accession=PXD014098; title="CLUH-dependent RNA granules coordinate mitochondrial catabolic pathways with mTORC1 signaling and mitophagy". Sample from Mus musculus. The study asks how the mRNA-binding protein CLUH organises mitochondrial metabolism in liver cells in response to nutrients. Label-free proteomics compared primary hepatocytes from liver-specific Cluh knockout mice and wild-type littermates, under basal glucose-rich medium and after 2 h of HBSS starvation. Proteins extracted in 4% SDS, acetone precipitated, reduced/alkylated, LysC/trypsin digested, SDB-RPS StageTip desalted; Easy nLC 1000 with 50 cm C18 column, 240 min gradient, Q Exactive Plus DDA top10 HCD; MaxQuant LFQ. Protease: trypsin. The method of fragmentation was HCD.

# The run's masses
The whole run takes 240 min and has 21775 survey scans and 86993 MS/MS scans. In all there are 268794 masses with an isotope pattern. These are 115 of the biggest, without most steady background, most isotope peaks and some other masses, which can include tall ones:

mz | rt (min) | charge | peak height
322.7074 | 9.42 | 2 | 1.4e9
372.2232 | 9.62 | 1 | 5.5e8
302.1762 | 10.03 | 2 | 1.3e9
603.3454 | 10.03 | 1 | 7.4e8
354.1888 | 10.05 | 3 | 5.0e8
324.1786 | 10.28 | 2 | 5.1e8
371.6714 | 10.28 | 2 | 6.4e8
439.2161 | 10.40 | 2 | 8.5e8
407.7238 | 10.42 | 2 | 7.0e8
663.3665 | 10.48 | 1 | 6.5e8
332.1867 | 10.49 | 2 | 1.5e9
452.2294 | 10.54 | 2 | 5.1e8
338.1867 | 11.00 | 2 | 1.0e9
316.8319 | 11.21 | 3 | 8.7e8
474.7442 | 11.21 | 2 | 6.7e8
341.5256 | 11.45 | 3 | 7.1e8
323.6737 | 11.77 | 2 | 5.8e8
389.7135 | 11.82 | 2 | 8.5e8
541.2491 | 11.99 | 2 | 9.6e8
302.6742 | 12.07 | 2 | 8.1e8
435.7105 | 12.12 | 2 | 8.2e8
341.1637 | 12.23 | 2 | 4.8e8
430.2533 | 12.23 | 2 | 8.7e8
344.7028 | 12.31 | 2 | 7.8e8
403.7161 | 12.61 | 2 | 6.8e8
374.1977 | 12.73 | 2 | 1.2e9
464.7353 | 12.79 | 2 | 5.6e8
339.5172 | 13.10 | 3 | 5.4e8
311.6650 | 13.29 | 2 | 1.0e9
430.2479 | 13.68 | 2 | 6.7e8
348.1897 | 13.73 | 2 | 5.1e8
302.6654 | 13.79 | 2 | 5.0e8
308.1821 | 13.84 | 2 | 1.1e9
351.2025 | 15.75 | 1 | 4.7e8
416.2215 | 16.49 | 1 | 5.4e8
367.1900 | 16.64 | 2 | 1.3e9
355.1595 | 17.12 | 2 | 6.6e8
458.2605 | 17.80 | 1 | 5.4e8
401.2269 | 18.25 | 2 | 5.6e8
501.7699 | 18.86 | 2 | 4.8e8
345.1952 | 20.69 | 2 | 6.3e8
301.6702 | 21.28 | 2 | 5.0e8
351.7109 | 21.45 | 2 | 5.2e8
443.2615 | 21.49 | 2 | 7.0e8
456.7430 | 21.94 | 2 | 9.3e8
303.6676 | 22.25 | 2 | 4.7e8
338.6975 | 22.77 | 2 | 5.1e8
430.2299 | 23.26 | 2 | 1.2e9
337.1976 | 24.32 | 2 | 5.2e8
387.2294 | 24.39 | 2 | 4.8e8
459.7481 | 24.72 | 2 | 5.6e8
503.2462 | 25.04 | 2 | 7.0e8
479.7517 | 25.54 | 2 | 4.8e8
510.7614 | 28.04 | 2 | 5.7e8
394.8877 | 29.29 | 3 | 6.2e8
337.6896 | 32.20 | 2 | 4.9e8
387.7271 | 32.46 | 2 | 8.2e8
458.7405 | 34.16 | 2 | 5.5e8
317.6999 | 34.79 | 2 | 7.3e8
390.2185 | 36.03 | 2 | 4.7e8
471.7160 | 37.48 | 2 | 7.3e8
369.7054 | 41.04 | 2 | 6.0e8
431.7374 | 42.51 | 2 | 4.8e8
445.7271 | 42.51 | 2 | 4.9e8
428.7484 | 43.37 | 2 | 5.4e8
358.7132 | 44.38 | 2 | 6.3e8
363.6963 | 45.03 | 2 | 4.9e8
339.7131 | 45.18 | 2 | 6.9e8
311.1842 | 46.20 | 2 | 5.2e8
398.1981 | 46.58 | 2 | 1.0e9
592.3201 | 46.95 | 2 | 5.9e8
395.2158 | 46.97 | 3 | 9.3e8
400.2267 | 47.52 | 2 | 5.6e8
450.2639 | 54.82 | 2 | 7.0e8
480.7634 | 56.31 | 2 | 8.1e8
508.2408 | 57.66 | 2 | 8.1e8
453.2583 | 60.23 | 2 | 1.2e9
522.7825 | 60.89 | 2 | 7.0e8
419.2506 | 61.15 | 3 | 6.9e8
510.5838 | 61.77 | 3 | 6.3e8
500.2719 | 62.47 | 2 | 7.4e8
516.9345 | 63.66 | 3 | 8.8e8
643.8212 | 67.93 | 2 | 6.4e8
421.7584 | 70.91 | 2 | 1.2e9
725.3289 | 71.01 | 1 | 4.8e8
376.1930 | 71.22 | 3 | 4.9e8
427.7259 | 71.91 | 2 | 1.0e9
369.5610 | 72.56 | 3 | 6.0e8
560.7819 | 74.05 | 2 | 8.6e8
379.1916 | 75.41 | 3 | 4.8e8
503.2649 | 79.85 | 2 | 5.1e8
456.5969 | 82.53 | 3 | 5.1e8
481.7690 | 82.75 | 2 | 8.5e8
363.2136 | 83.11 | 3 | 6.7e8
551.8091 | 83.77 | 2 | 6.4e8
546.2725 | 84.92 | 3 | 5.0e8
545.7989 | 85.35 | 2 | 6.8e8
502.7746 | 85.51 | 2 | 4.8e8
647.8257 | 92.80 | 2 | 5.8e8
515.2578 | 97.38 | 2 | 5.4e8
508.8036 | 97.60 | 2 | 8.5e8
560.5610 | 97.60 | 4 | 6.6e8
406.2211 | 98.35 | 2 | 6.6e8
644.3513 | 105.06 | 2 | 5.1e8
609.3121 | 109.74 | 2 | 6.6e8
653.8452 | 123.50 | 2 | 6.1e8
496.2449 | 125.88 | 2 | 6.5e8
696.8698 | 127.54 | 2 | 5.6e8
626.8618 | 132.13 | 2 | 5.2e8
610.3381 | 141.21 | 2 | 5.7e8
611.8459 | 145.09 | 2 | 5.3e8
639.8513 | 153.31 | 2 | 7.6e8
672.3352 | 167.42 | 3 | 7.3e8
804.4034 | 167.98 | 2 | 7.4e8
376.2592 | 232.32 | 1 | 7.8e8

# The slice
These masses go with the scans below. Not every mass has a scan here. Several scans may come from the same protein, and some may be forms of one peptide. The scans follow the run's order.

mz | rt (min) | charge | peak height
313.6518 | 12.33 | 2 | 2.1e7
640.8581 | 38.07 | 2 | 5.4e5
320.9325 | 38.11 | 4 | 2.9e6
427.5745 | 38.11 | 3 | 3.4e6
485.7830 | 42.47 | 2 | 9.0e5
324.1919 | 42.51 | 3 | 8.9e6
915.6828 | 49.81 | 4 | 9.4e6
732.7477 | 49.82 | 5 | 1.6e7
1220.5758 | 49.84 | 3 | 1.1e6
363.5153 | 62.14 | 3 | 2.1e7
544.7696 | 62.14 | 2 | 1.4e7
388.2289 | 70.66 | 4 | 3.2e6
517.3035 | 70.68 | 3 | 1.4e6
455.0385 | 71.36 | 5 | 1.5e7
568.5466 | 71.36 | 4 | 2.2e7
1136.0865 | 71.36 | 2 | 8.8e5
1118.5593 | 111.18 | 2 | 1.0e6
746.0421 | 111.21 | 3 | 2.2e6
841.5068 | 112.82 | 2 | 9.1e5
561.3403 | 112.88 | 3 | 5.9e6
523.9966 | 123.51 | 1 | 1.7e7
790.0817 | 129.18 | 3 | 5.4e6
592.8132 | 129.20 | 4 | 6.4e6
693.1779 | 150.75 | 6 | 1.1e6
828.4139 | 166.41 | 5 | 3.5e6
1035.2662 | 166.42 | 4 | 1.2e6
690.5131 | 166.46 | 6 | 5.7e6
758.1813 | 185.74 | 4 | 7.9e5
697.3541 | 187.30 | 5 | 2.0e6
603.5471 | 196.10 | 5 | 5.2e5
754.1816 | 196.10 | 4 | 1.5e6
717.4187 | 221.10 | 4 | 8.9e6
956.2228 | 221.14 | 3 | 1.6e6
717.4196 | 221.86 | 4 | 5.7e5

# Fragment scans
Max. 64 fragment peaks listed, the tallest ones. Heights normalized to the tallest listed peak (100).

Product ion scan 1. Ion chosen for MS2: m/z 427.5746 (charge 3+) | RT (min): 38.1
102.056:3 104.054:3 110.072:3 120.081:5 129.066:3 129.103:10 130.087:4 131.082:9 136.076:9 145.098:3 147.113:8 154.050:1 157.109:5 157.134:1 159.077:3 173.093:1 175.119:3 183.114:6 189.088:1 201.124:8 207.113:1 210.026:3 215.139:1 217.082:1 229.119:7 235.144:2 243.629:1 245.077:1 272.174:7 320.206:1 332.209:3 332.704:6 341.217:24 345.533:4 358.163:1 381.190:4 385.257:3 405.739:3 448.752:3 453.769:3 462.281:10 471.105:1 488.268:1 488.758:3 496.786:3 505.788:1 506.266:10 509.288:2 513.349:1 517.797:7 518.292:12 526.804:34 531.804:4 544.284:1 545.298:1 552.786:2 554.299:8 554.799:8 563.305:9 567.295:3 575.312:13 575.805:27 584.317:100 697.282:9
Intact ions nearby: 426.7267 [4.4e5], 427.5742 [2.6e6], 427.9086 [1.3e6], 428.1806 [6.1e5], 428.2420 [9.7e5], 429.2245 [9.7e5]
Peptide: IDELEPRRPR
Certainty: 99%
Close rivals: nothing close
From: Neutral alpha-glucosidase AB (Ganab, Q8BHN3)
What each peak is: 102.056 [imm(E)] | 157.109 [y1-H2O] | 175.119 [y1] | 201.124 [a2] | 217.082 [int. DE-CO] | 229.119 [b2] | 245.077 [int. DE] | 272.174 [y2] | 332.704 [y5-NH3 2+] | 341.217 [y5 2+] | 358.163 [b3] | 405.739 [y6 2+] | 453.769 [y7-NH3 2+] | 462.281 [y7 2+] | 517.797 [y8-H2O 2+] | 518.292 [y8-NH3 2+] | 526.804 [y8 2+] | 575.312 [y9-H2O 2+] | 575.805 [y9-NH3 2+] | 584.317 [y9 2+]

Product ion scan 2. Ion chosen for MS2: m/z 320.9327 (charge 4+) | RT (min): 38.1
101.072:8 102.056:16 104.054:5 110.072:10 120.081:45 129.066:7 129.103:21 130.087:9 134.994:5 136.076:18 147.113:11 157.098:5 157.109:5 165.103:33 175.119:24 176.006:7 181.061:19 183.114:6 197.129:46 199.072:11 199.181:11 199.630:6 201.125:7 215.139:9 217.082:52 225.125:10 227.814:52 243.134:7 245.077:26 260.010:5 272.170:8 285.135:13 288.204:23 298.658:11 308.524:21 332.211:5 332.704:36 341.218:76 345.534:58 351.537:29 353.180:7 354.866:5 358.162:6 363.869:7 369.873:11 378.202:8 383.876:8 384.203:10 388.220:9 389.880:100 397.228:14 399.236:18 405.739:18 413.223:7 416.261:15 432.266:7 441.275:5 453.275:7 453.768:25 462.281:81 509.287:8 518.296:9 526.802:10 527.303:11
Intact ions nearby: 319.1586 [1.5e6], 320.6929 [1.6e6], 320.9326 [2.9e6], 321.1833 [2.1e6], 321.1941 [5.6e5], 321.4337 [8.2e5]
The same neutral mass as scan 1, in a different charge state and at about the same time. The peaks in common include scan 1's b3, y1, y2, y5 2+, y6 2+, y7 2+ and y8 2+.
Peptide: IDELEPRRPR
Certainty: 99%
Close rivals: nothing close
From: Neutral alpha-glucosidase AB (Ganab, Q8BHN3)
What each peak is: 102.056 [imm(E)] | 157.109 [y1-H2O] | 175.119 [y1] | 201.125 [a2] | 215.139 [int. EL-CO] | 217.082 [int. DE-CO] | 225.125 [int. EL-H2O] | 227.814 [y5 3+] | 243.134 [int. EL] | 245.077 [int. DE] | 272.170 [y2] | 308.524 [y7 3+] | 332.704 [y5-NH3 2+] | 341.218 [y5 2+] | 351.537 [y8 3+] | 358.162 [b3] | 389.880 [y9 3+] | 397.228 [y6-NH3 2+] | 405.739 [y6 2+] | 453.275 [y7-H2O 2+] | 453.768 [y7-NH3 2+] | 462.281 [y7 2+] | 526.802 [y8 2+] | 527.303 [y8 2+ M+1]

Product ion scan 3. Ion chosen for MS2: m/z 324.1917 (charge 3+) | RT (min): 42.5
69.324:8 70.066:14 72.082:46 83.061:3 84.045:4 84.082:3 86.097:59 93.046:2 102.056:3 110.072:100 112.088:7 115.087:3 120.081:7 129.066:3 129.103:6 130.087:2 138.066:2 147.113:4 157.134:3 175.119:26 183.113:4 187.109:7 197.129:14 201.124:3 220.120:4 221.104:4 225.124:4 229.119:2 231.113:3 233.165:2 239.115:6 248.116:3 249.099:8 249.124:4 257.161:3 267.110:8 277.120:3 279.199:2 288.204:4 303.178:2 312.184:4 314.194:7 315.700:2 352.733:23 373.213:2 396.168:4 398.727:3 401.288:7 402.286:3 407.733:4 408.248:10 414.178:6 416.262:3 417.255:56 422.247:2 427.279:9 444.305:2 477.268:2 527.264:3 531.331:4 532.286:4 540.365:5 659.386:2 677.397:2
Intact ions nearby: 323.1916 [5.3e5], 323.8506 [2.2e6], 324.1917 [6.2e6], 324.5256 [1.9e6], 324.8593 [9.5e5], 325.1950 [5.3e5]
Peptide: HEFLLRR
Certainty: 99%
Close rivals: nothing close
From: Neutral alpha-glucosidase AB (Ganab, Q8BHN3)
What each peak is: 84.045 [imm(E-H2O)] | 86.097 [imm(L/I)] | 102.056 [imm(E)] | 110.072 [imm(H)] | 112.088 [imm(R-NH3)] | 120.081 [imm(F)] | 175.119 [y1] | 239.115 [a2] | 249.099 [b2-H2O] | 249.124 [int. EF-CO] | 267.110 [b2] | 277.120 [int. EF] | 279.199 [y4 2+] | 314.194 [y2-NH3] | 352.733 [y5 2+] | 396.168 [b3-H2O] | 398.727 [b6 2+] | 408.248 [y6-H2O 2+] | 414.178 [b3] | 417.255 [y6 2+] | 427.279 [y3-NH3] | 444.305 [y3] | 527.264 [b4] | 540.365 [y4-NH3]

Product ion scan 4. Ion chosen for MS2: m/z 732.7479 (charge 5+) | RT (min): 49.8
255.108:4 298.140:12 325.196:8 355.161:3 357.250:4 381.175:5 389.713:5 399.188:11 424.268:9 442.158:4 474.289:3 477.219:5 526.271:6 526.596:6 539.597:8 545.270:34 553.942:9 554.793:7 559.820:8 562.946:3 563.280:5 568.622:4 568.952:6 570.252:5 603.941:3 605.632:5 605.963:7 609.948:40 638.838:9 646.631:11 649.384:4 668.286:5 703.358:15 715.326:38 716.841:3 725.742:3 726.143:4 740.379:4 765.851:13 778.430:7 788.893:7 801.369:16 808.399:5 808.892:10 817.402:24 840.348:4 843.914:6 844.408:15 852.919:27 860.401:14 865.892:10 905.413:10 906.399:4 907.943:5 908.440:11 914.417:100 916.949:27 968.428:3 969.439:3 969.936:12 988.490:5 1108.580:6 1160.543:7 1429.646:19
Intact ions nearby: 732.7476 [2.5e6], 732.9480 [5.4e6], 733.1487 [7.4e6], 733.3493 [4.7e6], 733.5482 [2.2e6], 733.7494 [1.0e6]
Peptide: APRVPQESKDPAEGNGAQPEATPGDGDKPEETQEK
Certainty: 99%
Close rivals: nothing close
From: Neutral alpha-glucosidase AB (Ganab, Q8BHN3)
What each peak is: 298.140 [int. PAE] | 325.196 [b3] | 355.161 [int. PQE] | 389.713 [b7 2+] | 399.188 [int. PEAT] | 424.268 [b4] | 442.158 [int. PGDGD] | 477.219 [y13 3+] | 545.270 [b16 3+] | 554.793 [b10 2+] | 568.952 [b17 3+] | 570.252 [int. PGDGDK] | 609.948 [y17 3+] | 638.838 [b12 2+] | 649.384 [b6] | 703.358 [b13 2+] | 715.326 [y13 2+] | 765.851 [y14 2+] | 778.430 [b7] | 788.893 [b15 2+] | 801.369 [y15 2+] | 808.399 [b16-H2O 2+] | 808.892 [b16-NH3 2+] | 817.402 [b16 2+] | 843.914 [b17-H2O 2+] | 844.408 [b17-NH3 2+] | 852.919 [b17 2+] | 860.401 [y7] | 865.892 [y16 2+] | 905.413 [y17-H2O 2+] | 907.943 [b18-H2O 2+] | 908.440 [b18-NH3 2+] | 914.417 [y17 2+] | 916.949 [b18 2+] | 969.439 [y18-H2O 2+] | 969.936 [y18-NH3 2+] | 988.490 [y8] | 1108.580 [b10] | 1160.543 [y10] | 1429.646 [y13]

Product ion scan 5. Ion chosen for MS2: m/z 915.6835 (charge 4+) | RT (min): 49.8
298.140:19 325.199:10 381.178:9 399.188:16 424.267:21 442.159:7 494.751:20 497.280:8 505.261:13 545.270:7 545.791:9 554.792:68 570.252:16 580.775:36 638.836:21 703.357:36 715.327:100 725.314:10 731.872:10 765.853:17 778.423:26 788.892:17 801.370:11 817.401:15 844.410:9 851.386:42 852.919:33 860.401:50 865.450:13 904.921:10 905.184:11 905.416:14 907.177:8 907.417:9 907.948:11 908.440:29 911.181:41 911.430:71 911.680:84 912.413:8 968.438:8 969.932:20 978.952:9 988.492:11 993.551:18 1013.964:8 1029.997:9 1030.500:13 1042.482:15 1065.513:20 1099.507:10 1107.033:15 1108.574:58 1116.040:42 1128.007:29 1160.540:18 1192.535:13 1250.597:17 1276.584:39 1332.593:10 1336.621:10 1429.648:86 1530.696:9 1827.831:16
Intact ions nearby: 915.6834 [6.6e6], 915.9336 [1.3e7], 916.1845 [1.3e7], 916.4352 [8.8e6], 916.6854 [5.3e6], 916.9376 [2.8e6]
The same neutral mass as scan 4, in a different charge state and at about the same time. Shared peaks include scan 4's b17 2+, y7, y8, y10, y13, y13 2+, y14 2+ and y15 2+.
Peptide: APRVPQESKDPAEGNGAQPEATPGDGDKPEETQEK
Certainty: 99%
Close rivals: nothing close
From: Neutral alpha-glucosidase AB (Ganab, Q8BHN3)
What each peak is: 298.140 [int. PAE] | 325.199 [b3] | 399.188 [int. PEAT] | 424.267 [b4] | 442.159 [int. PGDGD] | 494.751 [y8 2+] | 497.280 [b9 2+] | 505.261 [y4] | 545.270 [b16 3+] | 545.791 [b10-H2O 2+] | 554.792 [b10 2+] | 570.252 [int. PGDGDK] | 580.775 [y10 2+] | 638.836 [b12 2+] | 703.357 [b13 2+] | 715.327 [y13 2+] | 731.872 [b14 2+] | 765.853 [y14 2+] | 778.423 [b7] | 788.892 [b15 2+] | 801.370 [y15 2+] | 817.401 [b16 2+] | 844.410 [b17-NH3 2+] | 851.386 [y25 3+] | 852.919 [b17 2+] | 860.401 [y7] | 865.450 [b8] | 905.416 [y17-H2O 2+] | 907.948 [b18-H2O 2+] | 908.440 [b18-NH3 2+] | 911.181 [precursor-H2O 4+] | 911.430 [precursor-NH3 4+] | 911.680 [precursor-NH3 4+ M+1] | 969.932 [y18-NH3 2+] | 988.492 [y8] | 993.551 [b9] | 1013.964 [y19 2+] | 1029.997 [b20 2+] | 1030.500 [b20 2+ M+1] | 1042.482 [y20 2+] | 1065.513 [b21 2+] | 1099.507 [y21 2+] | 1107.033 [b22-H2O 2+] | 1108.574 [b10] | 1116.040 [b22 2+] | 1128.007 [y22 2+] | 1160.540 [y10] | 1192.535 [y23 2+] | 1250.597 [b25 2+] | 1276.584 [y25 2+] | 1332.593 [y12] | 1336.621 [b27 2+] | 1429.648 [y13] | 1530.696 [y14] | 1827.831 [y17]

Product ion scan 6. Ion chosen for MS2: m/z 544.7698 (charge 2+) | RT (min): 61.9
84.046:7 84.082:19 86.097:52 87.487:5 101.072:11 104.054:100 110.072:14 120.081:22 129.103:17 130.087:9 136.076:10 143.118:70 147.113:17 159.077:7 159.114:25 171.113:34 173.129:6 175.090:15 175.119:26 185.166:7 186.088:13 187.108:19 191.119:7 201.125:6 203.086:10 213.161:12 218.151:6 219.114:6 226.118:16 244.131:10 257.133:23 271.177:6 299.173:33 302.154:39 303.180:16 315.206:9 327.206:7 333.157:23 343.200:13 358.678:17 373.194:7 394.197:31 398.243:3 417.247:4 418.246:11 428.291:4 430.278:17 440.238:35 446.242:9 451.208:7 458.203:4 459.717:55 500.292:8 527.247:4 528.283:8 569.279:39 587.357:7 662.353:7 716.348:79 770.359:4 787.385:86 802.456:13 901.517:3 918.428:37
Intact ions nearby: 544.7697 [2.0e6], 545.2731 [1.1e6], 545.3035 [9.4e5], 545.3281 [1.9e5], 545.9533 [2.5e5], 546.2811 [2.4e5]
Peptide: GLMAFEHQR
Certainty: 99%
Close rivals: nothing close
From: Neutral alpha-glucosidase AB (Ganab, Q8BHN3)
What each peak is: 84.046 [imm(E-H2O)] | 86.097 [imm(L/I)] | 101.072 [imm(Q)] | 104.054 [imm(M)] | 110.072 [imm(H)] | 120.081 [imm(F)] | 143.118 [a2] | 171.113 [b2] | 175.090 [int. MA-CO] | 175.119 [y1] | 191.119 [int. AF-CO] | 203.086 [int. MA] | 219.114 [int. AF] | 302.154 [b3] | 303.180 [y2] | 358.678 [y5 2+] | 373.194 [b4] | 394.197 [y6 2+] | 440.238 [y3] | 451.208 [y7-NH3 2+] | 459.717 [y7 2+] | 569.279 [y4] | 716.348 [y5] | 770.359 [y6-NH3] | 787.385 [y6] | 918.428 [y7]

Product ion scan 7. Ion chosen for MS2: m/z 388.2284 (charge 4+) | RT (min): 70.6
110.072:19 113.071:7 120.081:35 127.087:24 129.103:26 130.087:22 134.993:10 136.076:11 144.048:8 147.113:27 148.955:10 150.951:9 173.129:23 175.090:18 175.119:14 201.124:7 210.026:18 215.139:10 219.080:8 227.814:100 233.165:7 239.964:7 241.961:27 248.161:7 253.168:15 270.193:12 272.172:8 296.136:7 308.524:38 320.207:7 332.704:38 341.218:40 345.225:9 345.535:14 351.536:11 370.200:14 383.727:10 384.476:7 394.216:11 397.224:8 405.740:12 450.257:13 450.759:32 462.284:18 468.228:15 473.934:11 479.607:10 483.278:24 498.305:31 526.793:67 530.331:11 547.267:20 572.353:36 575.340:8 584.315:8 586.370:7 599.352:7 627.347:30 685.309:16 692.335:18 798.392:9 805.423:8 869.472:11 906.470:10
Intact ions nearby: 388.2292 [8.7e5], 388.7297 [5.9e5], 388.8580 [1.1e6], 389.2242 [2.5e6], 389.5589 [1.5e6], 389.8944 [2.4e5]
Relative to scan 1, the neutral mass is about 269.18 Da heavier. Shared peaks include that scan's y1, y2, y5 2+, y6 2+, y7 2+ and y9 2+. Moved by the same mass: that scan's b2 to 498.305 (b4 here), b3 to 627.347 (b5 here).
Peptide: IRIDELEPRRPR
Certainty: 99%
Close rivals: nothing close
From: Neutral alpha-glucosidase AB (Ganab, Q8BHN3)
What each peak is: 127.087 [b2-NH3 2+] | 175.119 [y1] | 227.814 [y5 3+] | 253.168 [b2-NH3] | 270.193 [b2] | 272.172 [y2] | 308.524 [y7 3+] | 332.704 [y5-NH3 2+] | 341.218 [y5 2+] | 351.536 [y8 3+] | 383.727 [precursor-H2O 4+] | 397.224 [y6-NH3 2+] | 405.740 [y6 2+] | 462.284 [y7 2+] | 479.607 [y11 3+] | 498.305 [b4] | 584.315 [y9 2+] | 599.352 [a5] | 627.347 [b5] | 869.472 [b7]

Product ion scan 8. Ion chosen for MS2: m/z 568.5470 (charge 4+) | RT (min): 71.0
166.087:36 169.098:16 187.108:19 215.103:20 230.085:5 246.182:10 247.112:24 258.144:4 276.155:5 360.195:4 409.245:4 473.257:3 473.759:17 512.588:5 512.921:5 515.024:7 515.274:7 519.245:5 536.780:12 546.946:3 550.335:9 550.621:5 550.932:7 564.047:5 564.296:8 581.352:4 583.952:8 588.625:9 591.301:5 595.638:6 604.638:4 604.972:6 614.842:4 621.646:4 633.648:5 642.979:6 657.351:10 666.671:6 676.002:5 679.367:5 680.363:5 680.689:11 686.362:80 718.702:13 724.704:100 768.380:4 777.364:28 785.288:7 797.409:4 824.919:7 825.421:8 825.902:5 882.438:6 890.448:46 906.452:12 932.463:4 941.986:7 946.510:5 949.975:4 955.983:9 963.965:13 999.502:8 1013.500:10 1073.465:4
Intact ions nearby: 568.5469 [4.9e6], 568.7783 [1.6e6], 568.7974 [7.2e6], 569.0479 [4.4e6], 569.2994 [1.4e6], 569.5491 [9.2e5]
Peptide: VDSGYRVHEELRNHGLYVK
Certainty: 90%
Close rivals: nothing close
From: Neutral alpha-glucosidase AB (Ganab, Q8BHN3)
What each peak is: 187.108 [a2] | 215.103 [b2] | 246.182 [y2] | 409.245 [y3] | 515.024 [y17 4+] | 515.274 [y17 4+ M+1] | 564.047 [precursor-H2O 4+] | 564.296 [precursor-NH3 4+] | 583.952 [b15 3+] | 614.842 [y10 2+] | 621.646 [b16 3+] | 657.351 [y16 3+] | 676.002 [b17 3+] | 679.367 [y11 2+] | 686.362 [y17 3+] | 724.704 [y18 3+] | 1013.500 [b17 2+]
Likely co-fragmented peptide: VM[Oxidation]IGESIDEK [z=2] - 247.112 [b2] | 276.155 [y2] | 360.195 [b3] | 591.301 [y5] | 777.364 [y7] | 890.448 [y8]

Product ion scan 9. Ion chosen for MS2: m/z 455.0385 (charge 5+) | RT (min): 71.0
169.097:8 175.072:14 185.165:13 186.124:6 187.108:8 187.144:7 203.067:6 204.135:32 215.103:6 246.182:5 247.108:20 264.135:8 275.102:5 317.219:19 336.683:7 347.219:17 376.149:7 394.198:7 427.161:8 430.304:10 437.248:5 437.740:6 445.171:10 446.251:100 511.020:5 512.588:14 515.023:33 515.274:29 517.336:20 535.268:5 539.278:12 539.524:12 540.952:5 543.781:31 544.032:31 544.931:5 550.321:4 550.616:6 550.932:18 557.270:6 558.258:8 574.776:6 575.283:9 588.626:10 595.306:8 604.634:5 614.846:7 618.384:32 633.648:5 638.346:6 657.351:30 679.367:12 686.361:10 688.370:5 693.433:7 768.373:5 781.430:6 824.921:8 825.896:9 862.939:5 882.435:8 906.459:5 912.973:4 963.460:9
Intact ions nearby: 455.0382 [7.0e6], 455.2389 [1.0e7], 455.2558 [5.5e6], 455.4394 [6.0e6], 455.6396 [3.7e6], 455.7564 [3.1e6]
Same neutral mass as scan 8, in a different charge state and at about the same time. Recurring here: scan 8's b2, y2, y10 2+, y11 2+, y16 3+ and y17 3+.
Peptide: VDSGYRVHEELRNHGLYVK
Certainty: 90%
Close rivals: nothing close
From: Neutral alpha-glucosidase AB (Ganab, Q8BHN3)
What each peak is: 187.108 [a2] | 215.103 [b2] | 246.182 [y2] | 550.321 [y9 2+] | 614.846 [y10 2+] | 638.346 [y15 3+] | 657.351 [y16 3+] | 679.367 [y11 2+] | 686.361 [y17 3+]

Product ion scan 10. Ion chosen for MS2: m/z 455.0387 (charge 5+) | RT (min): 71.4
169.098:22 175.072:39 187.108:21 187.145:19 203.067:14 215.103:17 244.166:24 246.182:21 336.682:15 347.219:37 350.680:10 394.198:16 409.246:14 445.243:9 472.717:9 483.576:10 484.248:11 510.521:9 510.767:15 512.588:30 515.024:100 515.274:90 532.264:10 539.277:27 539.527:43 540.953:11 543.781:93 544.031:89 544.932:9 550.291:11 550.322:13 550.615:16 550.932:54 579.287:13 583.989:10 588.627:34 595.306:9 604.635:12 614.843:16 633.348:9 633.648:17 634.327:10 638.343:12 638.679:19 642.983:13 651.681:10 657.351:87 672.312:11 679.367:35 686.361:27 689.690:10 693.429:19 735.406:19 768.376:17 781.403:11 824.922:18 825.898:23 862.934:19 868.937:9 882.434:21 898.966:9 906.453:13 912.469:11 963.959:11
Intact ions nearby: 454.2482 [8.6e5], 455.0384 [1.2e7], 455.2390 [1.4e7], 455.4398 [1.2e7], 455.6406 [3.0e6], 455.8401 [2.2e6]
The same precursor as scan 9 and at about the same time. The peaks in common include that scan's b2, y2, y9 2+, y10 2+, y11 2+, y15 3+, y16 3+ and y17 3+.
Peptide: VDSGYRVHEELRNHGLYVK
Certainty: 99%
Close rivals: nothing close
From: Neutral alpha-glucosidase AB (Ganab, Q8BHN3)
What each peak is: 187.108 [a2] | 215.103 [b2] | 246.182 [y2] | 409.246 [y3] | 550.322 [y9 2+] | 583.989 [y14 3+] | 614.843 [y10 2+] | 638.343 [y15 3+] | 638.679 [y15 3+ M+1] | 657.351 [y16 3+] | 679.367 [y11 2+] | 686.361 [y17 3+]

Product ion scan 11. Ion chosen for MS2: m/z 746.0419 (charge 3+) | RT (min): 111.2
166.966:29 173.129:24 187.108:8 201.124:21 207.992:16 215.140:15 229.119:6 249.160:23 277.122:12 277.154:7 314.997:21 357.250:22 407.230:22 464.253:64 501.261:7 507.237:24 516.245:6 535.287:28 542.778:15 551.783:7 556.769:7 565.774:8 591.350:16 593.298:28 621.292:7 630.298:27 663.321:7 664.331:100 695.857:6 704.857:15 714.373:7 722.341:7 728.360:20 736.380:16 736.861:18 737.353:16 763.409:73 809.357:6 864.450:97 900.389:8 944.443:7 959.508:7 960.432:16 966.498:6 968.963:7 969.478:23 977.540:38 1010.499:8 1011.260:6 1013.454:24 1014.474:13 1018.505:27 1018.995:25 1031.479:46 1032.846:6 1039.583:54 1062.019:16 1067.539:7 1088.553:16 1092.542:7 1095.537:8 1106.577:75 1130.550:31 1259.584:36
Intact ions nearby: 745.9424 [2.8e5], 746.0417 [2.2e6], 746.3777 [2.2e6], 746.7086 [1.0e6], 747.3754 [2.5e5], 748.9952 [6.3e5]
Peptide: LSVSGRDDNSVELTVAEGPYK
Certainty: 99%
Close rivals: nothing close
From: Neutral alpha-glucosidase AB (Ganab, Q8BHN3)
What each peak is: 173.129 [a2] | 187.108 [int. SV] | 201.124 [b2] | 215.140 [int. LT] | 229.119 [int. VE] | 407.230 [y3] | 464.253 [y4] | 507.237 [b10-H2O 2+] | 516.245 [b10 2+] | 556.769 [b11-H2O 2+] | 565.774 [b11 2+] | 593.298 [y5] | 621.292 [b12-H2O 2+] | 630.298 [b12 2+] | 664.331 [y6] | 728.360 [b14-H2O 2+] | 737.353 [b14 2+] | 763.409 [y7] | 864.450 [y8] | 944.443 [b9] | 959.508 [y9-H2O] | 968.963 [y18 2+] | 977.540 [y9] | 1013.454 [b10-H2O] | 1018.505 [y19 2+] | 1031.479 [b10] | 1062.019 [y20 2+] | 1088.553 [y10-H2O] | 1106.577 [y10] | 1130.550 [b11] | 1259.584 [b12]

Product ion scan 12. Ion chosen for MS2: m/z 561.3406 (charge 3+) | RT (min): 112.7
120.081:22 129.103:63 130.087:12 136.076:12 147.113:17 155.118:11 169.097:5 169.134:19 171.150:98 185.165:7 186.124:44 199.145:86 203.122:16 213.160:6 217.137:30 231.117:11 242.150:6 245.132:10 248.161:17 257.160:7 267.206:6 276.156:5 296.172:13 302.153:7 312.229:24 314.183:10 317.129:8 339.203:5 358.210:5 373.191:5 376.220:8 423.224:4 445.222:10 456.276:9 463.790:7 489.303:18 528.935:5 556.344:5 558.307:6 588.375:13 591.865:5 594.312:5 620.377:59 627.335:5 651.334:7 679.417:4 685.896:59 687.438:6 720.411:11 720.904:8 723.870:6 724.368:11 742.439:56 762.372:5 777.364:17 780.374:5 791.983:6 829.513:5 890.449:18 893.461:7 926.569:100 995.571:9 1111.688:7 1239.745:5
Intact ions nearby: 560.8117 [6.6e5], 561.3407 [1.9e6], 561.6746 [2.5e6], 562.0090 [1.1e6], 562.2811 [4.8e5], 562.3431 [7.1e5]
Peptide: VVIMGAGKPAAVVLQTK
Certainty: 99%
Close rivals: nothing close
From: Neutral alpha-glucosidase AB (Ganab, Q8BHN3)
What each peak is: 129.103 [y1-H2O] | 130.087 [y1-NH3] | 147.113 [y1] | 169.097 [int. PA] | 171.150 [a2] | 185.165 [int. VI-CO] | 186.124 [int. GK] | 199.145 [b2] | 213.160 [int. VI] | 217.137 [int. IM-CO] | 242.150 [int. LQ] | 245.132 [int. IM] | 248.161 [y2] | 257.160 [int. AGK] | 302.153 [int. IMG] | 312.229 [b3] | 314.183 [int. GAGK] | 317.129 [int. MGAG] | 339.203 [int. PAAV] | 358.210 [y3-H2O] | 373.191 [int. IMGA] | 376.220 [y3] | 463.790 [y9 2+] | 489.303 [y4] | 556.344 [y11 2+] | 588.375 [y5] | 591.865 [y12 2+] | 620.377 [y13 2+] | 685.896 [y14 2+] | 687.438 [y6] | 742.439 [y15 2+] | 829.513 [y8] | 926.569 [y9] | 995.571 [b11] | 1111.688 [y11] | 1239.745 [y13]
Likely co-fragmented peptide: ETLEEVFEK [z=2] - 276.156 [y2] | 423.224 [y3] | 651.334 [y5] | 780.374 [y6] | 893.461 [y7]

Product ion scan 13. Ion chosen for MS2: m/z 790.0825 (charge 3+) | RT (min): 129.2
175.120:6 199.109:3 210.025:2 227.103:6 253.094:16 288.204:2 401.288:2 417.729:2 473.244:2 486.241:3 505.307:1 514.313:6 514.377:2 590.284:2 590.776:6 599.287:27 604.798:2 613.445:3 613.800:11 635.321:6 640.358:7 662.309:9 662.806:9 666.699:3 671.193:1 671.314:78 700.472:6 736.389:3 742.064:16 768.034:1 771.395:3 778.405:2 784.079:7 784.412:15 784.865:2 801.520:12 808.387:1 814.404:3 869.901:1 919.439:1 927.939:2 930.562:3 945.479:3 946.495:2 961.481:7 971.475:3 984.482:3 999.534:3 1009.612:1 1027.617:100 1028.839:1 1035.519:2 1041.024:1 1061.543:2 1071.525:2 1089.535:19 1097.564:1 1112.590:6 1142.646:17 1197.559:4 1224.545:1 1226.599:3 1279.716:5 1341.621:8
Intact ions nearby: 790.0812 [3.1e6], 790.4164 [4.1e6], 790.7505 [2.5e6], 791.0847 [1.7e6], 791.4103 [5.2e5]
Peptide: GSPESRLSFQHDPETSVLILR
Certainty: 99%
Close rivals: nothing close
From: Neutral alpha-glucosidase AB (Ganab, Q8BHN3)
What each peak is: 175.120 [y1] | 199.109 [int. PE-CO] | 227.103 [int. PE] | 253.094 [int. HD] | 288.204 [y2] | 401.288 [y3] | 505.307 [y9-H2O 2+] | 514.313 [y9 2+] | 514.377 [y4] | 604.798 [b11-H2O 2+] | 613.445 [y5] | 613.800 [b11 2+] | 640.358 [y11 2+] | 662.309 [b12-H2O 2+] | 662.806 [b12-NH3 2+] | 671.314 [b12 2+] | 700.472 [y6] | 742.064 [y19 3+] | 784.079 [precursor-H2O 3+] | 784.412 [precursor-NH3 3+] | 801.520 [y7] | 814.404 [b8] | 927.939 [b17 2+] | 930.562 [y8] | 961.481 [b9] | 984.482 [b18 2+] | 999.534 [y17 2+] | 1009.612 [y9-H2O] | 1027.617 [y9] | 1041.024 [b19 2+] | 1061.543 [a10] | 1071.525 [b10-H2O] | 1089.535 [b10] | 1097.564 [b20 2+] | 1112.590 [y19 2+] | 1142.646 [y10] | 1226.599 [b11] | 1279.716 [y11] | 1341.621 [b12]

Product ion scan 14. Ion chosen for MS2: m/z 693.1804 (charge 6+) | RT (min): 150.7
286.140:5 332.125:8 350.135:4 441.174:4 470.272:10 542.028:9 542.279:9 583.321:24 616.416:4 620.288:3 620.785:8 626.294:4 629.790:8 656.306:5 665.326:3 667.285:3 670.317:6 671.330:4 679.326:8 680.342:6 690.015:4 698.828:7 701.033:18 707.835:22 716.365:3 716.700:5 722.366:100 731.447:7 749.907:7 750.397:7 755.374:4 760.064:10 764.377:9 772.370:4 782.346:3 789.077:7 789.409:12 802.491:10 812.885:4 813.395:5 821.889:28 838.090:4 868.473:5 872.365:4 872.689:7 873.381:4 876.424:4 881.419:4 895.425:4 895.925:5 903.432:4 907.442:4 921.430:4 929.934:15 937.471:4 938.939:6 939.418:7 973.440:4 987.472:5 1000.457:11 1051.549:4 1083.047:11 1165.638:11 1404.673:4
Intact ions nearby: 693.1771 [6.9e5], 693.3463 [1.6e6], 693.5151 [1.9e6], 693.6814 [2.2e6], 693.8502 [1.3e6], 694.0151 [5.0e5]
Peptide: THSDSKPYGPTSVGLDFSLPGM[Oxidation]EHVYGIPEHADSLRLK
Certainty: 90%
Close rivals: nothing close
From: Neutral alpha-glucosidase AB (Ganab, Q8BHN3)
What each peak is: 286.140 [int. PTS] | 332.125 [int. DFS-H2O] | 350.135 [int. DFS] | 441.174 [b4] | 470.272 [y8 2+] | 583.321 [y10 2+] | 616.416 [y5] | 620.785 [b12-H2O 2+] | 626.294 [b18 3+] | 629.790 [b12 2+] | 656.306 [b6] | 667.285 [int. PGM[Oxidation]EHV] | 670.317 [b13-H2O 2+] | 679.326 [b13 2+] | 690.015 [y18 3+] | 698.828 [b14-H2O 2+] | 707.835 [b14 2+] | 722.366 [y19 3+] | 731.447 [y6] | 749.907 [y13 2+] | 755.374 [b15-H2O 2+] | 760.064 [y20 3+] | 764.377 [b15 2+] | 789.077 [y21 3+] | 789.409 [y21 3+ M+1] | 812.885 [b16-H2O 2+] | 821.889 [b16 2+] | 838.090 [y22 3+] | 895.425 [b17 2+] | 895.925 [b17 2+ M+1] | 929.934 [b18-H2O 2+] | 938.939 [b18 2+] | 973.440 [b9] | 1051.549 [y9-NH3] | 1083.047 [y19 2+] | 1165.638 [y10]

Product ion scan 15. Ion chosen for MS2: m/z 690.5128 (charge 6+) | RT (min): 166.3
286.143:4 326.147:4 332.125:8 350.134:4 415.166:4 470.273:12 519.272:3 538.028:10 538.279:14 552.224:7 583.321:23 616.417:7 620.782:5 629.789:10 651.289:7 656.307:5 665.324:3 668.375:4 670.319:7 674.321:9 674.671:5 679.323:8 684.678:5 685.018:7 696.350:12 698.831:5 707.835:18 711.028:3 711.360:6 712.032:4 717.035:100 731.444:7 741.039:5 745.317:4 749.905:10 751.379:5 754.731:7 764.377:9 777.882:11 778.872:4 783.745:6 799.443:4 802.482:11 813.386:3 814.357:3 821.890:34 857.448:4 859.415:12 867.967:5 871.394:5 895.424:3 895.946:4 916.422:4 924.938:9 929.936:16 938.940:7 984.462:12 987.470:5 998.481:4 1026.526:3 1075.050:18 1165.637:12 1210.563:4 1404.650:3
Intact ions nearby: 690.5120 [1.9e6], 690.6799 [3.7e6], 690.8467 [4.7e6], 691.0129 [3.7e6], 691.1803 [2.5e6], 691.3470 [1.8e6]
Compared with scan 14, this peptide measures about 16.01 Da lighter. Recurring here: that scan's b17 2+, b18 2+, y5, y6, y8 2+, y10, y10 2+ and y13 2+. Moved by the same mass, divided by the ion's charge: scan 14's y18 3+ to 684.678, y19 2+ to 1075.050, y19 3+ to 717.035, y20 3+ to 754.731, y21 3+ to 783.745.
Peptide: THSDSKPYGPTSVGLDFSLPGMEHVYGIPEHADSLRLK
Certainty: 99%
Close rivals: nothing close
From: Neutral alpha-glucosidase AB (Ganab, Q8BHN3)
What each peak is: 286.143 [int. PTS] | 326.147 [b3] | 332.125 [int. DFS-H2O] | 350.134 [int. DFS] | 415.166 [int. PGME] | 470.273 [y8 2+] | 552.224 [int. PGMEH] | 583.321 [y10 2+] | 616.417 [y5] | 620.782 [b12-H2O 2+] | 629.789 [b12 2+] | 656.307 [b6] | 668.375 [y12 2+] | 670.319 [b13-H2O 2+] | 679.323 [b13 2+] | 684.678 [y18 3+] | 685.018 [y18 3+ M+1] | 696.350 [b20 3+] | 698.831 [b14-H2O 2+] | 707.835 [b14 2+] | 717.035 [y19 3+] | 731.444 [y6] | 749.905 [y13 2+] | 754.731 [y20 3+] | 764.377 [b15 2+] | 783.745 [y21 3+] | 799.443 [y14 2+] | 802.482 [y7] | 813.386 [b16-NH3 2+] | 821.890 [b16 2+] | 867.967 [y15 2+] | 895.424 [b17 2+] | 916.422 [b8] | 929.936 [b18-H2O 2+] | 938.940 [b18 2+] | 1026.526 [y18 2+] | 1075.050 [y19 2+] | 1165.637 [y10]

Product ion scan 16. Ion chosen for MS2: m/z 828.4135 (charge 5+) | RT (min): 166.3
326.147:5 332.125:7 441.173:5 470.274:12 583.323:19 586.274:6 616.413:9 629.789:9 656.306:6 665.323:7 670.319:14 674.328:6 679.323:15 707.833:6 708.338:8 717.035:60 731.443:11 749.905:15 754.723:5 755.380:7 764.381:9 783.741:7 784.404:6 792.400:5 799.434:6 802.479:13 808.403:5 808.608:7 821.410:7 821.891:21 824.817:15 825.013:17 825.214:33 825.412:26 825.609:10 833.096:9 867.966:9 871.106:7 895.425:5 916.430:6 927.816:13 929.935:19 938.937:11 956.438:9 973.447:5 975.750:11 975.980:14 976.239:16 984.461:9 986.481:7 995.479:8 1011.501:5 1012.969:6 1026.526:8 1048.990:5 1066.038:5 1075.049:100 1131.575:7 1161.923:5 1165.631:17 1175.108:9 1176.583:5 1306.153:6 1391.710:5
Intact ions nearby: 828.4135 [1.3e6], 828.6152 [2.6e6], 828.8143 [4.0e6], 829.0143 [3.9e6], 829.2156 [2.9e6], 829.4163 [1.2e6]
The same neutral mass as scan 15, in a different charge state and at about the same time. Recurring here: scan 15's y13 2+, y14 2+, y15 2+, y18 2+, y19 2+, y19 3+, y20 3+ and y21 3+.
Peptide: THSDSKPYGPTSVGLDFSLPGMEHVYGIPEHADSLRLK
Certainty: 99%
Close rivals: nothing close
From: Neutral alpha-glucosidase AB (Ganab, Q8BHN3)
What each peak is: 326.147 [b3] | 441.173 [b4] | 470.274 [y8 2+] | 583.323 [y10 2+] | 586.274 [b11 2+] | 616.413 [y5] | 629.789 [b12 2+] | 656.306 [b6] | 670.319 [b13-H2O 2+] | 679.323 [b13 2+] | 707.833 [b14 2+] | 708.338 [b14 2+ M+1] | 717.035 [y19 3+] | 731.443 [y6] | 749.905 [y13 2+] | 754.723 [y20 3+] | 755.380 [b15-H2O 2+] | 764.381 [b15 2+] | 783.741 [y21 3+] | 799.434 [y14 2+] | 802.479 [y7] | 821.891 [b16 2+] | 824.817 [precursor-H2O 5+] | 825.013 [precursor-NH3 5+] | 825.214 [precursor-NH3 5+ M+1] | 825.412 [precursor-NH3 5+ M+2] | 825.609 [precursor-NH3 5+ M+3] | 867.966 [y15 2+] | 871.106 [y23 3+] | 895.425 [b17 2+] | 916.430 [b8] | 927.816 [y25 3+] | 929.935 [b18-H2O 2+] | 938.937 [b18 2+] | 973.447 [b9] | 986.481 [b19-H2O 2+] | 995.479 [b19 2+] | 1026.526 [y18 2+] | 1066.038 [y19-H2O 2+] | 1075.049 [y19 2+] | 1131.575 [y20 2+] | 1165.631 [y10] | 1175.108 [y21 2+] | 1306.153 [y23 2+]

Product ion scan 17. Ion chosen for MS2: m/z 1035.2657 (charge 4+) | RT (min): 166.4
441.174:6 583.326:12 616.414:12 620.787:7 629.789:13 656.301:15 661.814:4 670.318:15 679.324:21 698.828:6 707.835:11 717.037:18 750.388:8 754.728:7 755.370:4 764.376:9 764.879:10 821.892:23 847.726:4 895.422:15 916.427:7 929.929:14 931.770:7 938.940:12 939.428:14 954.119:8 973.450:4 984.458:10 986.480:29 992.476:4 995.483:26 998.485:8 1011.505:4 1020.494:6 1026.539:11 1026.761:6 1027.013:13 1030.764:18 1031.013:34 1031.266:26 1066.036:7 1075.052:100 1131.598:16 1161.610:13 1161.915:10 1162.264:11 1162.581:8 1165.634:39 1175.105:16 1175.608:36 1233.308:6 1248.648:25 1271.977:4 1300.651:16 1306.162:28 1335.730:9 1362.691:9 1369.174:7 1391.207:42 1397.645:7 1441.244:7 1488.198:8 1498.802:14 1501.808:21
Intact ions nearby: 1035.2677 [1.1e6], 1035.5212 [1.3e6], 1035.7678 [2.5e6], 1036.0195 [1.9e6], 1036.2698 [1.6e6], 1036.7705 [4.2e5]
The same neutral mass as scan 15, at another charge and at about the same time. Shared peaks include scan 15's b17 2+, b18 2+, y5, y10, y10 2+, y19 2+, y19 3+ and y20 3+.
Peptide: THSDSKPYGPTSVGLDFSLPGMEHVYGIPEHADSLRLK
Certainty: 99%
Close rivals: nothing close
From: Neutral alpha-glucosidase AB (Ganab, Q8BHN3)
What each peak is: 441.174 [b4] | 583.326 [y10 2+] | 616.414 [y5] | 620.787 [b12-H2O 2+] | 629.789 [b12 2+] | 656.301 [b6] | 670.318 [b13-H2O 2+] | 679.324 [b13 2+] | 698.828 [b14-H2O 2+] | 707.835 [b14 2+] | 717.037 [y19 3+] | 754.728 [y20 3+] | 755.370 [b15-H2O 2+] | 764.376 [b15 2+] | 764.879 [b15 2+ M+1] | 821.892 [b16 2+] | 847.726 [b24 3+] | 895.422 [b17 2+] | 916.427 [b8] | 929.929 [b18-H2O 2+] | 938.940 [b18 2+] | 954.119 [b27 3+] | 973.450 [b9] | 986.480 [b19-H2O 2+] | 995.483 [b19 2+] | 1030.764 [precursor-H2O 4+] | 1031.013 [precursor-NH3 4+] | 1031.266 [precursor-NH3 4+ M+1] | 1066.036 [y19-H2O 2+] | 1075.052 [y19 2+] | 1131.598 [y20 2+] | 1165.634 [y10] | 1175.105 [y21 2+] | 1175.608 [y21 2+ M+1] | 1233.308 [y34 3+] | 1248.648 [y22 2+] | 1300.651 [y36 3+] | 1306.162 [y23 2+] | 1335.730 [y12] | 1362.691 [y24 2+] | 1391.207 [y25 2+] | 1397.645 [b14-NH3] | 1498.802 [y13]

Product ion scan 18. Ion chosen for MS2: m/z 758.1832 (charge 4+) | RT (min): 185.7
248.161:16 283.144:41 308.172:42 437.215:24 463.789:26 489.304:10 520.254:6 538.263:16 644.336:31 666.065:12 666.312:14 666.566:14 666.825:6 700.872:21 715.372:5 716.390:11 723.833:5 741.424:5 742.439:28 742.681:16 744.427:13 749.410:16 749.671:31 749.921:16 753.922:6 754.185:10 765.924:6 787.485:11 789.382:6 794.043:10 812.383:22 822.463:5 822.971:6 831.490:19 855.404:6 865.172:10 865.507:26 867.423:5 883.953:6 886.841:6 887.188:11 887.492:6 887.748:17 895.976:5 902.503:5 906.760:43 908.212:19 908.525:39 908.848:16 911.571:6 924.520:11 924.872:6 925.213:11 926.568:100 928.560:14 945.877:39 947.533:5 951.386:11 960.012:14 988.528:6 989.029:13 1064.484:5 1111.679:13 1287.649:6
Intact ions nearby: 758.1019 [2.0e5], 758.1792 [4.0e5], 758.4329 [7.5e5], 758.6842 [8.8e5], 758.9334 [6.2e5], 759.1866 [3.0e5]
Compared with scan 12, the neutral mass is about 1347.70 Da heavier. Recurring here: scan 12's y2, y4, y9, y9 2+ and y11.
Peptide: GHLETPIWIERVVIM[Oxidation]GAGKPAAVVLQTK
Certainty: 90%
Close rivals: nothing close
From: Neutral alpha-glucosidase AB (Ganab, Q8BHN3)
What each peak is: 248.161 [y2] | 308.172 [b3] | 437.215 [b4] | 463.789 [y9 2+] | 489.304 [y4] | 520.254 [b5-H2O] | 538.263 [b5] | 716.390 [b12 2+] | 741.424 [y15-H2O 2+] | 753.922 [precursor-NH3 4+] | 765.924 [b13 2+] | 822.463 [b14 2+] | 822.971 [b14 2+ M+1] | 831.490 [y23 3+] | 865.172 [y24 3+] | 865.507 [y24 3+ M+1] | 895.976 [b15 2+] | 926.568 [y9] | 945.877 [y26 3+] | 960.012 [b17 2+] | 988.528 [b18 2+] | 989.029 [b18 2+ M+1] | 1111.679 [y11]

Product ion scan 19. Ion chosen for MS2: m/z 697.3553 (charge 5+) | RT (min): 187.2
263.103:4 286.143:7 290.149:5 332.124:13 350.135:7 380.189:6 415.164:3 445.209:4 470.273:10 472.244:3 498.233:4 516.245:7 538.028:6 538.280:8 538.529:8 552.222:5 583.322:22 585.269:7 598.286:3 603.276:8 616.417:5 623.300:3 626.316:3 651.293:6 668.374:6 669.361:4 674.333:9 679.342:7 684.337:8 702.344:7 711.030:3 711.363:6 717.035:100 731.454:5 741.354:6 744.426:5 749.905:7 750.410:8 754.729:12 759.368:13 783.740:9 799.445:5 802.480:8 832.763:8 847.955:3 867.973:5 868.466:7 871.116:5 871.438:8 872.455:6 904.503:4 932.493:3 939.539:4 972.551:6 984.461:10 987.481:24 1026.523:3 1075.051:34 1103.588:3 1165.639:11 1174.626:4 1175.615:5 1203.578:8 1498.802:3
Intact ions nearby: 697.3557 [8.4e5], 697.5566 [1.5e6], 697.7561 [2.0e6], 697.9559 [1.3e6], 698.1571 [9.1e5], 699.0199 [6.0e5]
Compared with scan 16, the neutral mass is about 655.29 Da lighter. Recurring here: scan 16's y14 2+, y15 2+, y18 2+, y19 2+, y19 3+, y20 3+, y21 3+ and y23 3+.
Peptide: PYGPTSVGLDFSLPGMEHVYGIPEHADSLRLK
Certainty: 99%
Close rivals: nothing close
From: Neutral alpha-glucosidase AB (Ganab, Q8BHN3)
What each peak is: 263.103 [int. DF] | 286.143 [int. PTS] | 290.149 [a3] | 332.124 [int. DFS-H2O] | 350.135 [int. DFS] | 415.164 [int. PGME] | 470.273 [y8 2+] | 498.233 [b5-H2O] | 516.245 [b5] | 552.222 [int. PGMEH] | 583.322 [y10 2+] | 585.269 [b6-H2O] | 603.276 [b6] | 616.417 [y5] | 651.293 [int. PGMEHV] | 668.374 [y12 2+] | 684.337 [b7-H2O] | 702.344 [b7] | 717.035 [y19 3+] | 741.354 [b8-H2O] | 749.905 [y13 2+] | 750.410 [y13 2+ M+1] | 754.729 [y20 3+] | 759.368 [b8] | 783.740 [y21 3+] | 799.445 [y14 2+] | 802.480 [y7] | 832.763 [y22 3+] | 867.973 [y15 2+] | 871.116 [y23 3+] | 871.438 [precursor 4+] | 872.455 [b9] | 932.493 [y16 2+] | 939.539 [y8] | 987.481 [b10] | 1026.523 [y18 2+] | 1075.051 [y19 2+] | 1165.639 [y10] | 1203.578 [b12-H2O] | 1498.802 [y13]

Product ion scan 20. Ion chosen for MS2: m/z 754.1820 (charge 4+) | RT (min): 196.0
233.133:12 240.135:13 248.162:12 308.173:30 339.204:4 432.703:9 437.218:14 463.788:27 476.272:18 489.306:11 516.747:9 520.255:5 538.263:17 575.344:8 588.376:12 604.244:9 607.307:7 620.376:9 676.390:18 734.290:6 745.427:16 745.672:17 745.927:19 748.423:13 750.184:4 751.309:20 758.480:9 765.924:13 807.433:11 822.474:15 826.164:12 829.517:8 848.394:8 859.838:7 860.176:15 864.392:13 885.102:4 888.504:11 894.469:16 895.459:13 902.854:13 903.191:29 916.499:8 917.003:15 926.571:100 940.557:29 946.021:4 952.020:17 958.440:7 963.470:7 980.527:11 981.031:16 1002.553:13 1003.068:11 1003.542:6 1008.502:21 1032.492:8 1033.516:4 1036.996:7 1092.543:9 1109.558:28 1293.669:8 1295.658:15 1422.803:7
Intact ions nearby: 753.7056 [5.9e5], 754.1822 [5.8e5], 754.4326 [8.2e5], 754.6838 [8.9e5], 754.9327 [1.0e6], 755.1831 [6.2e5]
Relative to scan 18, the neutral mass is about 16.00 Da lighter. Recurring here: scan 18's b4, b5, b13 2+, b14 2+, y2, y4, y9 and y9 2+. Shifted by that mass, divided by the ion's charge: that scan's b17 2+ to 952.020, b18 2+ to 980.527, y23 3+ to 826.164, y24 3+ to 859.838, y26 3+ to 940.557.
Peptide: GHLETPIWIERVVIMGAGKPAAVVLQTK
Certainty: 99%
Close rivals: nothing close
From: Neutral alpha-glucosidase AB (Ganab, Q8BHN3)
What each peak is: 240.135 [int. PAA] | 248.162 [y2] | 308.173 [b3] | 339.204 [int. PAAV] | 437.218 [b4] | 463.788 [y9 2+] | 489.306 [y4] | 520.255 [b5-H2O] | 538.263 [b5] | 588.376 [y5] | 620.376 [y13 2+] | 758.480 [y7] | 765.924 [b13 2+] | 822.474 [b14 2+] | 826.164 [y23 3+] | 829.517 [y8] | 859.838 [y24 3+] | 860.176 [y24 3+ M+1] | 902.854 [y25 3+] | 903.191 [y25 3+ M+1] | 916.499 [b16 2+] | 917.003 [b16 2+ M+1] | 926.571 [y9] | 940.557 [y26 3+] | 952.020 [b17 2+] | 980.527 [b18 2+] | 981.031 [b18 2+ M+1]

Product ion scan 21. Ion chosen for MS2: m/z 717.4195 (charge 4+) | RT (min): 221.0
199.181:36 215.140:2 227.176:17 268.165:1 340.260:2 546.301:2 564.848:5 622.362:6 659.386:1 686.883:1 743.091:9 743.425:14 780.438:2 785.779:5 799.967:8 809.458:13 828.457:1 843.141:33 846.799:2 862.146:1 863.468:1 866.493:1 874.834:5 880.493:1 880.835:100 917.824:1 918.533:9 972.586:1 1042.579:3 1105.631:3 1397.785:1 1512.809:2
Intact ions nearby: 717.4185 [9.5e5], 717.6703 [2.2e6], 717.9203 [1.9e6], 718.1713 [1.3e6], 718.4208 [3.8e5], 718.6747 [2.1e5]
Peptide: IILTAQPFRLDLLEDRSLLLSVNAR
Certainty: 99%
Close rivals: nothing close
From: Neutral alpha-glucosidase AB (Ganab, Q8BHN3)
What each peak is: 199.181 [a2] | 215.140 [int. LT] | 227.176 [b2] | 340.260 [b3] | 546.301 [y5] | 564.848 [y10 2+] | 622.362 [y11 2+] | 659.386 [y6] | 686.883 [y12 2+] | 743.091 [y19 3+] | 743.425 [y13 2+] | 785.779 [y20 3+] | 799.967 [y14 2+] | 809.458 [y21 3+] | 843.141 [y22 3+] | 880.835 [y23 3+] | 918.533 [y24 3+] | 972.586 [y9] | 1105.631 [y19-NH3 2+]

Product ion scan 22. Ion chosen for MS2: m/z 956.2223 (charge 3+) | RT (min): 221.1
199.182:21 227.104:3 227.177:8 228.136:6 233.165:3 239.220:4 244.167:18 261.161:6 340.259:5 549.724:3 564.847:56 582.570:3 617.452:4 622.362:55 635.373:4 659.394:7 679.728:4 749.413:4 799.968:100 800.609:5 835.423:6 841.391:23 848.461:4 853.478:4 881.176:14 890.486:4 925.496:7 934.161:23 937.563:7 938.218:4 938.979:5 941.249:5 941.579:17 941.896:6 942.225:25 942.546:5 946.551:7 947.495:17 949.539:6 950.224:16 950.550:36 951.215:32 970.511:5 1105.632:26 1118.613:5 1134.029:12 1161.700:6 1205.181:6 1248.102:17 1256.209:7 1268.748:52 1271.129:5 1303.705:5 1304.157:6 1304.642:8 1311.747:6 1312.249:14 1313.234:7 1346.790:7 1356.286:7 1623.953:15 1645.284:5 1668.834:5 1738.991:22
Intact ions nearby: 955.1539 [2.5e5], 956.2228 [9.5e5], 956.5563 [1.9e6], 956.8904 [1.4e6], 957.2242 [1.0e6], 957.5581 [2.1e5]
The same neutral mass as scan 21, in a different charge state and at about the same time. Shared peaks include scan 21's b2, b3, y6, y10 2+, y11 2+ and y14 2+.
Peptide: IILTAQPFRLDLLEDRSLLLSVNAR
Certainty: 90%
Close rivals: nothing close
From: Neutral alpha-glucosidase AB (Ganab, Q8BHN3)
What each peak is: 199.182 [a2] | 227.177 [b2] | 340.259 [b3] | 564.847 [y10 2+] | 622.362 [y11 2+] | 659.394 [y6] | 799.968 [y14 2+] | 848.461 [y15-H2O 2+] | 950.224 [precursor-H2O 3+] | 950.550 [precursor-NH3 3+] | 1105.632 [y19-NH3 2+] | 1205.181 [y21-NH3 2+] | 1268.748 [b11] | 1311.747 [y23-H2O 2+] | 1312.249 [y23-NH3 2+] | 1346.790 [b24 2+] | 1623.953 [b14] | 1738.991 [b15]

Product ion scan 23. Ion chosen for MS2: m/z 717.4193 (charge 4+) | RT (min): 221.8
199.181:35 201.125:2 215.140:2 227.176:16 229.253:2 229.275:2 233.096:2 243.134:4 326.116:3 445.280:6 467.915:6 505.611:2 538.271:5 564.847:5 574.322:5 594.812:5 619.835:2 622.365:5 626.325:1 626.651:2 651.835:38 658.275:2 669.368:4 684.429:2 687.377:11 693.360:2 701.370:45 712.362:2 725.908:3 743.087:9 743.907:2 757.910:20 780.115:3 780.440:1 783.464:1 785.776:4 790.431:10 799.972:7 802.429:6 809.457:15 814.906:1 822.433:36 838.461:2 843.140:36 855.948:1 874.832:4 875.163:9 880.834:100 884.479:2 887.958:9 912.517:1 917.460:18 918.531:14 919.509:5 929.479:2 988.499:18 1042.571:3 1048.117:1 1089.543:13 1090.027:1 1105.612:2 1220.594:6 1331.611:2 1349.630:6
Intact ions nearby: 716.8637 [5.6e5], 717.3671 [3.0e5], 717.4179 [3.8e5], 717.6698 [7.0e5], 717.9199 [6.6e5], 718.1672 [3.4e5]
The same precursor as scan 21. Shared peaks include scan 21's y11 2+, y14 2+, y19 3+, y20 3+, y21 3+, y22 3+, y23 3+ and y24 3+.
Peptide: IILTAQPFRLDLLEDRSLLLSVNAR
Certainty: 90%
Close rivals: nothing close
From: Neutral alpha-glucosidase AB (Ganab, Q8BHN3)
What each peak is: 199.181 [a2] | 201.125 [int. SL] | 215.140 [int. LT] | 227.176 [b2] | 243.134 [int. LE] | 564.847 [y10 2+] | 622.365 [y11 2+] | 743.087 [y19 3+] | 785.776 [y20 3+] | 799.972 [y14 2+] | 809.457 [y21 3+] | 843.140 [y22 3+] | 880.834 [y23 3+] | 918.531 [y24 3+] | 1105.612 [y19-NH3 2+]
Likely co-fragmented peptide: RM[Oxidation]ETRGAGVTLNVLEMTADDLENALK [z=4] - 445.280 [y4] | 574.322 [y5] | 802.429 [y7] | 917.460 [y8] | 988.499 [y9] | 1089.543 [y10] | 1220.594 [y11] | 1349.630 [y12]

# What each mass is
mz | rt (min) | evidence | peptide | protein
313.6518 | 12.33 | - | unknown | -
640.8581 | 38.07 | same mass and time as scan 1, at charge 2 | IDELEPRRPR | Ganab
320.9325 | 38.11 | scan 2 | IDELEPRRPR | Ganab
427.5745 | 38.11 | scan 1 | IDELEPRRPR | Ganab
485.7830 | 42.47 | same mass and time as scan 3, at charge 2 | HEFLLRR | Ganab
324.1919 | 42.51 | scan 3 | HEFLLRR | Ganab
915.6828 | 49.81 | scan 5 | APRVPQESKDPAEGNGAQPEATPGDGDKPEETQEK | Ganab
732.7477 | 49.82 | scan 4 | APRVPQESKDPAEGNGAQPEATPGDGDKPEETQEK | Ganab
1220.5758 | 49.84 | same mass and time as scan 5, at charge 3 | APRVPQESKDPAEGNGAQPEATPGDGDKPEETQEK | Ganab
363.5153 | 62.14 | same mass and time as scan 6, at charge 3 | GLMAFEHQR | Ganab
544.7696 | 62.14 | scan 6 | GLMAFEHQR | Ganab
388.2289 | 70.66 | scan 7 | IRIDELEPRRPR | Ganab
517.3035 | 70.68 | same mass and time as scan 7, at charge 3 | IRIDELEPRRPR | Ganab
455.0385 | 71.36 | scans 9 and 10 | VDSGYRVHEELRNHGLYVK | Ganab
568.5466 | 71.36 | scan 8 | VDSGYRVHEELRNHGLYVK | Ganab
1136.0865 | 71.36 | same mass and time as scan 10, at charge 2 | VDSGYRVHEELRNHGLYVK | Ganab
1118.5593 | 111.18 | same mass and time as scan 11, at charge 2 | LSVSGRDDNSVELTVAEGPYK | Ganab
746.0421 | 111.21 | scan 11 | LSVSGRDDNSVELTVAEGPYK | Ganab
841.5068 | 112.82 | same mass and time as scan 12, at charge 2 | VVIMGAGKPAAVVLQTK | Ganab
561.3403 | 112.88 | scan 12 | VVIMGAGKPAAVVLQTK | Ganab
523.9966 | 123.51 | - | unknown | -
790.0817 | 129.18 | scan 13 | GSPESRLSFQHDPETSVLILR | Ganab
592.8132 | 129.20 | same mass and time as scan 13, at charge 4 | GSPESRLSFQHDPETSVLILR | Ganab
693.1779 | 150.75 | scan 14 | THSDSKPYGPTSVGLDFSLPGM[Oxidation]EHVYGIPEHADSLRLK | Ganab
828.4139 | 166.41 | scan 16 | THSDSKPYGPTSVGLDFSLPGMEHVYGIPEHADSLRLK | Ganab
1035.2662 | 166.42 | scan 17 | THSDSKPYGPTSVGLDFSLPGMEHVYGIPEHADSLRLK | Ganab
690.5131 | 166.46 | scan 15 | THSDSKPYGPTSVGLDFSLPGMEHVYGIPEHADSLRLK | Ganab
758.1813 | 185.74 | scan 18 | GHLETPIWIERVVIM[Oxidation]GAGKPAAVVLQTK | Ganab
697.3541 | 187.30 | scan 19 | PYGPTSVGLDFSLPGMEHVYGIPEHADSLRLK | Ganab
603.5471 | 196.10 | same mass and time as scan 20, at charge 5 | GHLETPIWIERVVIMGAGKPAAVVLQTK | Ganab
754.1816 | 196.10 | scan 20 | GHLETPIWIERVVIMGAGKPAAVVLQTK | Ganab
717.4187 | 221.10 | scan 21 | IILTAQPFRLDLLEDRSLLLSVNAR | Ganab
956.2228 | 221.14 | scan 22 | IILTAQPFRLDLLEDRSLLLSVNAR | Ganab
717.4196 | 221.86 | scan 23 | IILTAQPFRLDLLEDRSLLLSVNAR | Ganab

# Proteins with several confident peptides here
- Scans 1, 2, 3, 4, 5, 6, 7, 8, 9, 10, 11, 12, 13, 14, 15, 16, 17, 18, 19, 20, 21, 22 and 23: 13 peptides of Neutral alpha-glucosidase AB (Ganab, Q8BHN3). These scans cover residues 101-112, 128-217, 232-269, 473-491, 858-864 and 881-929 of its 944 residues.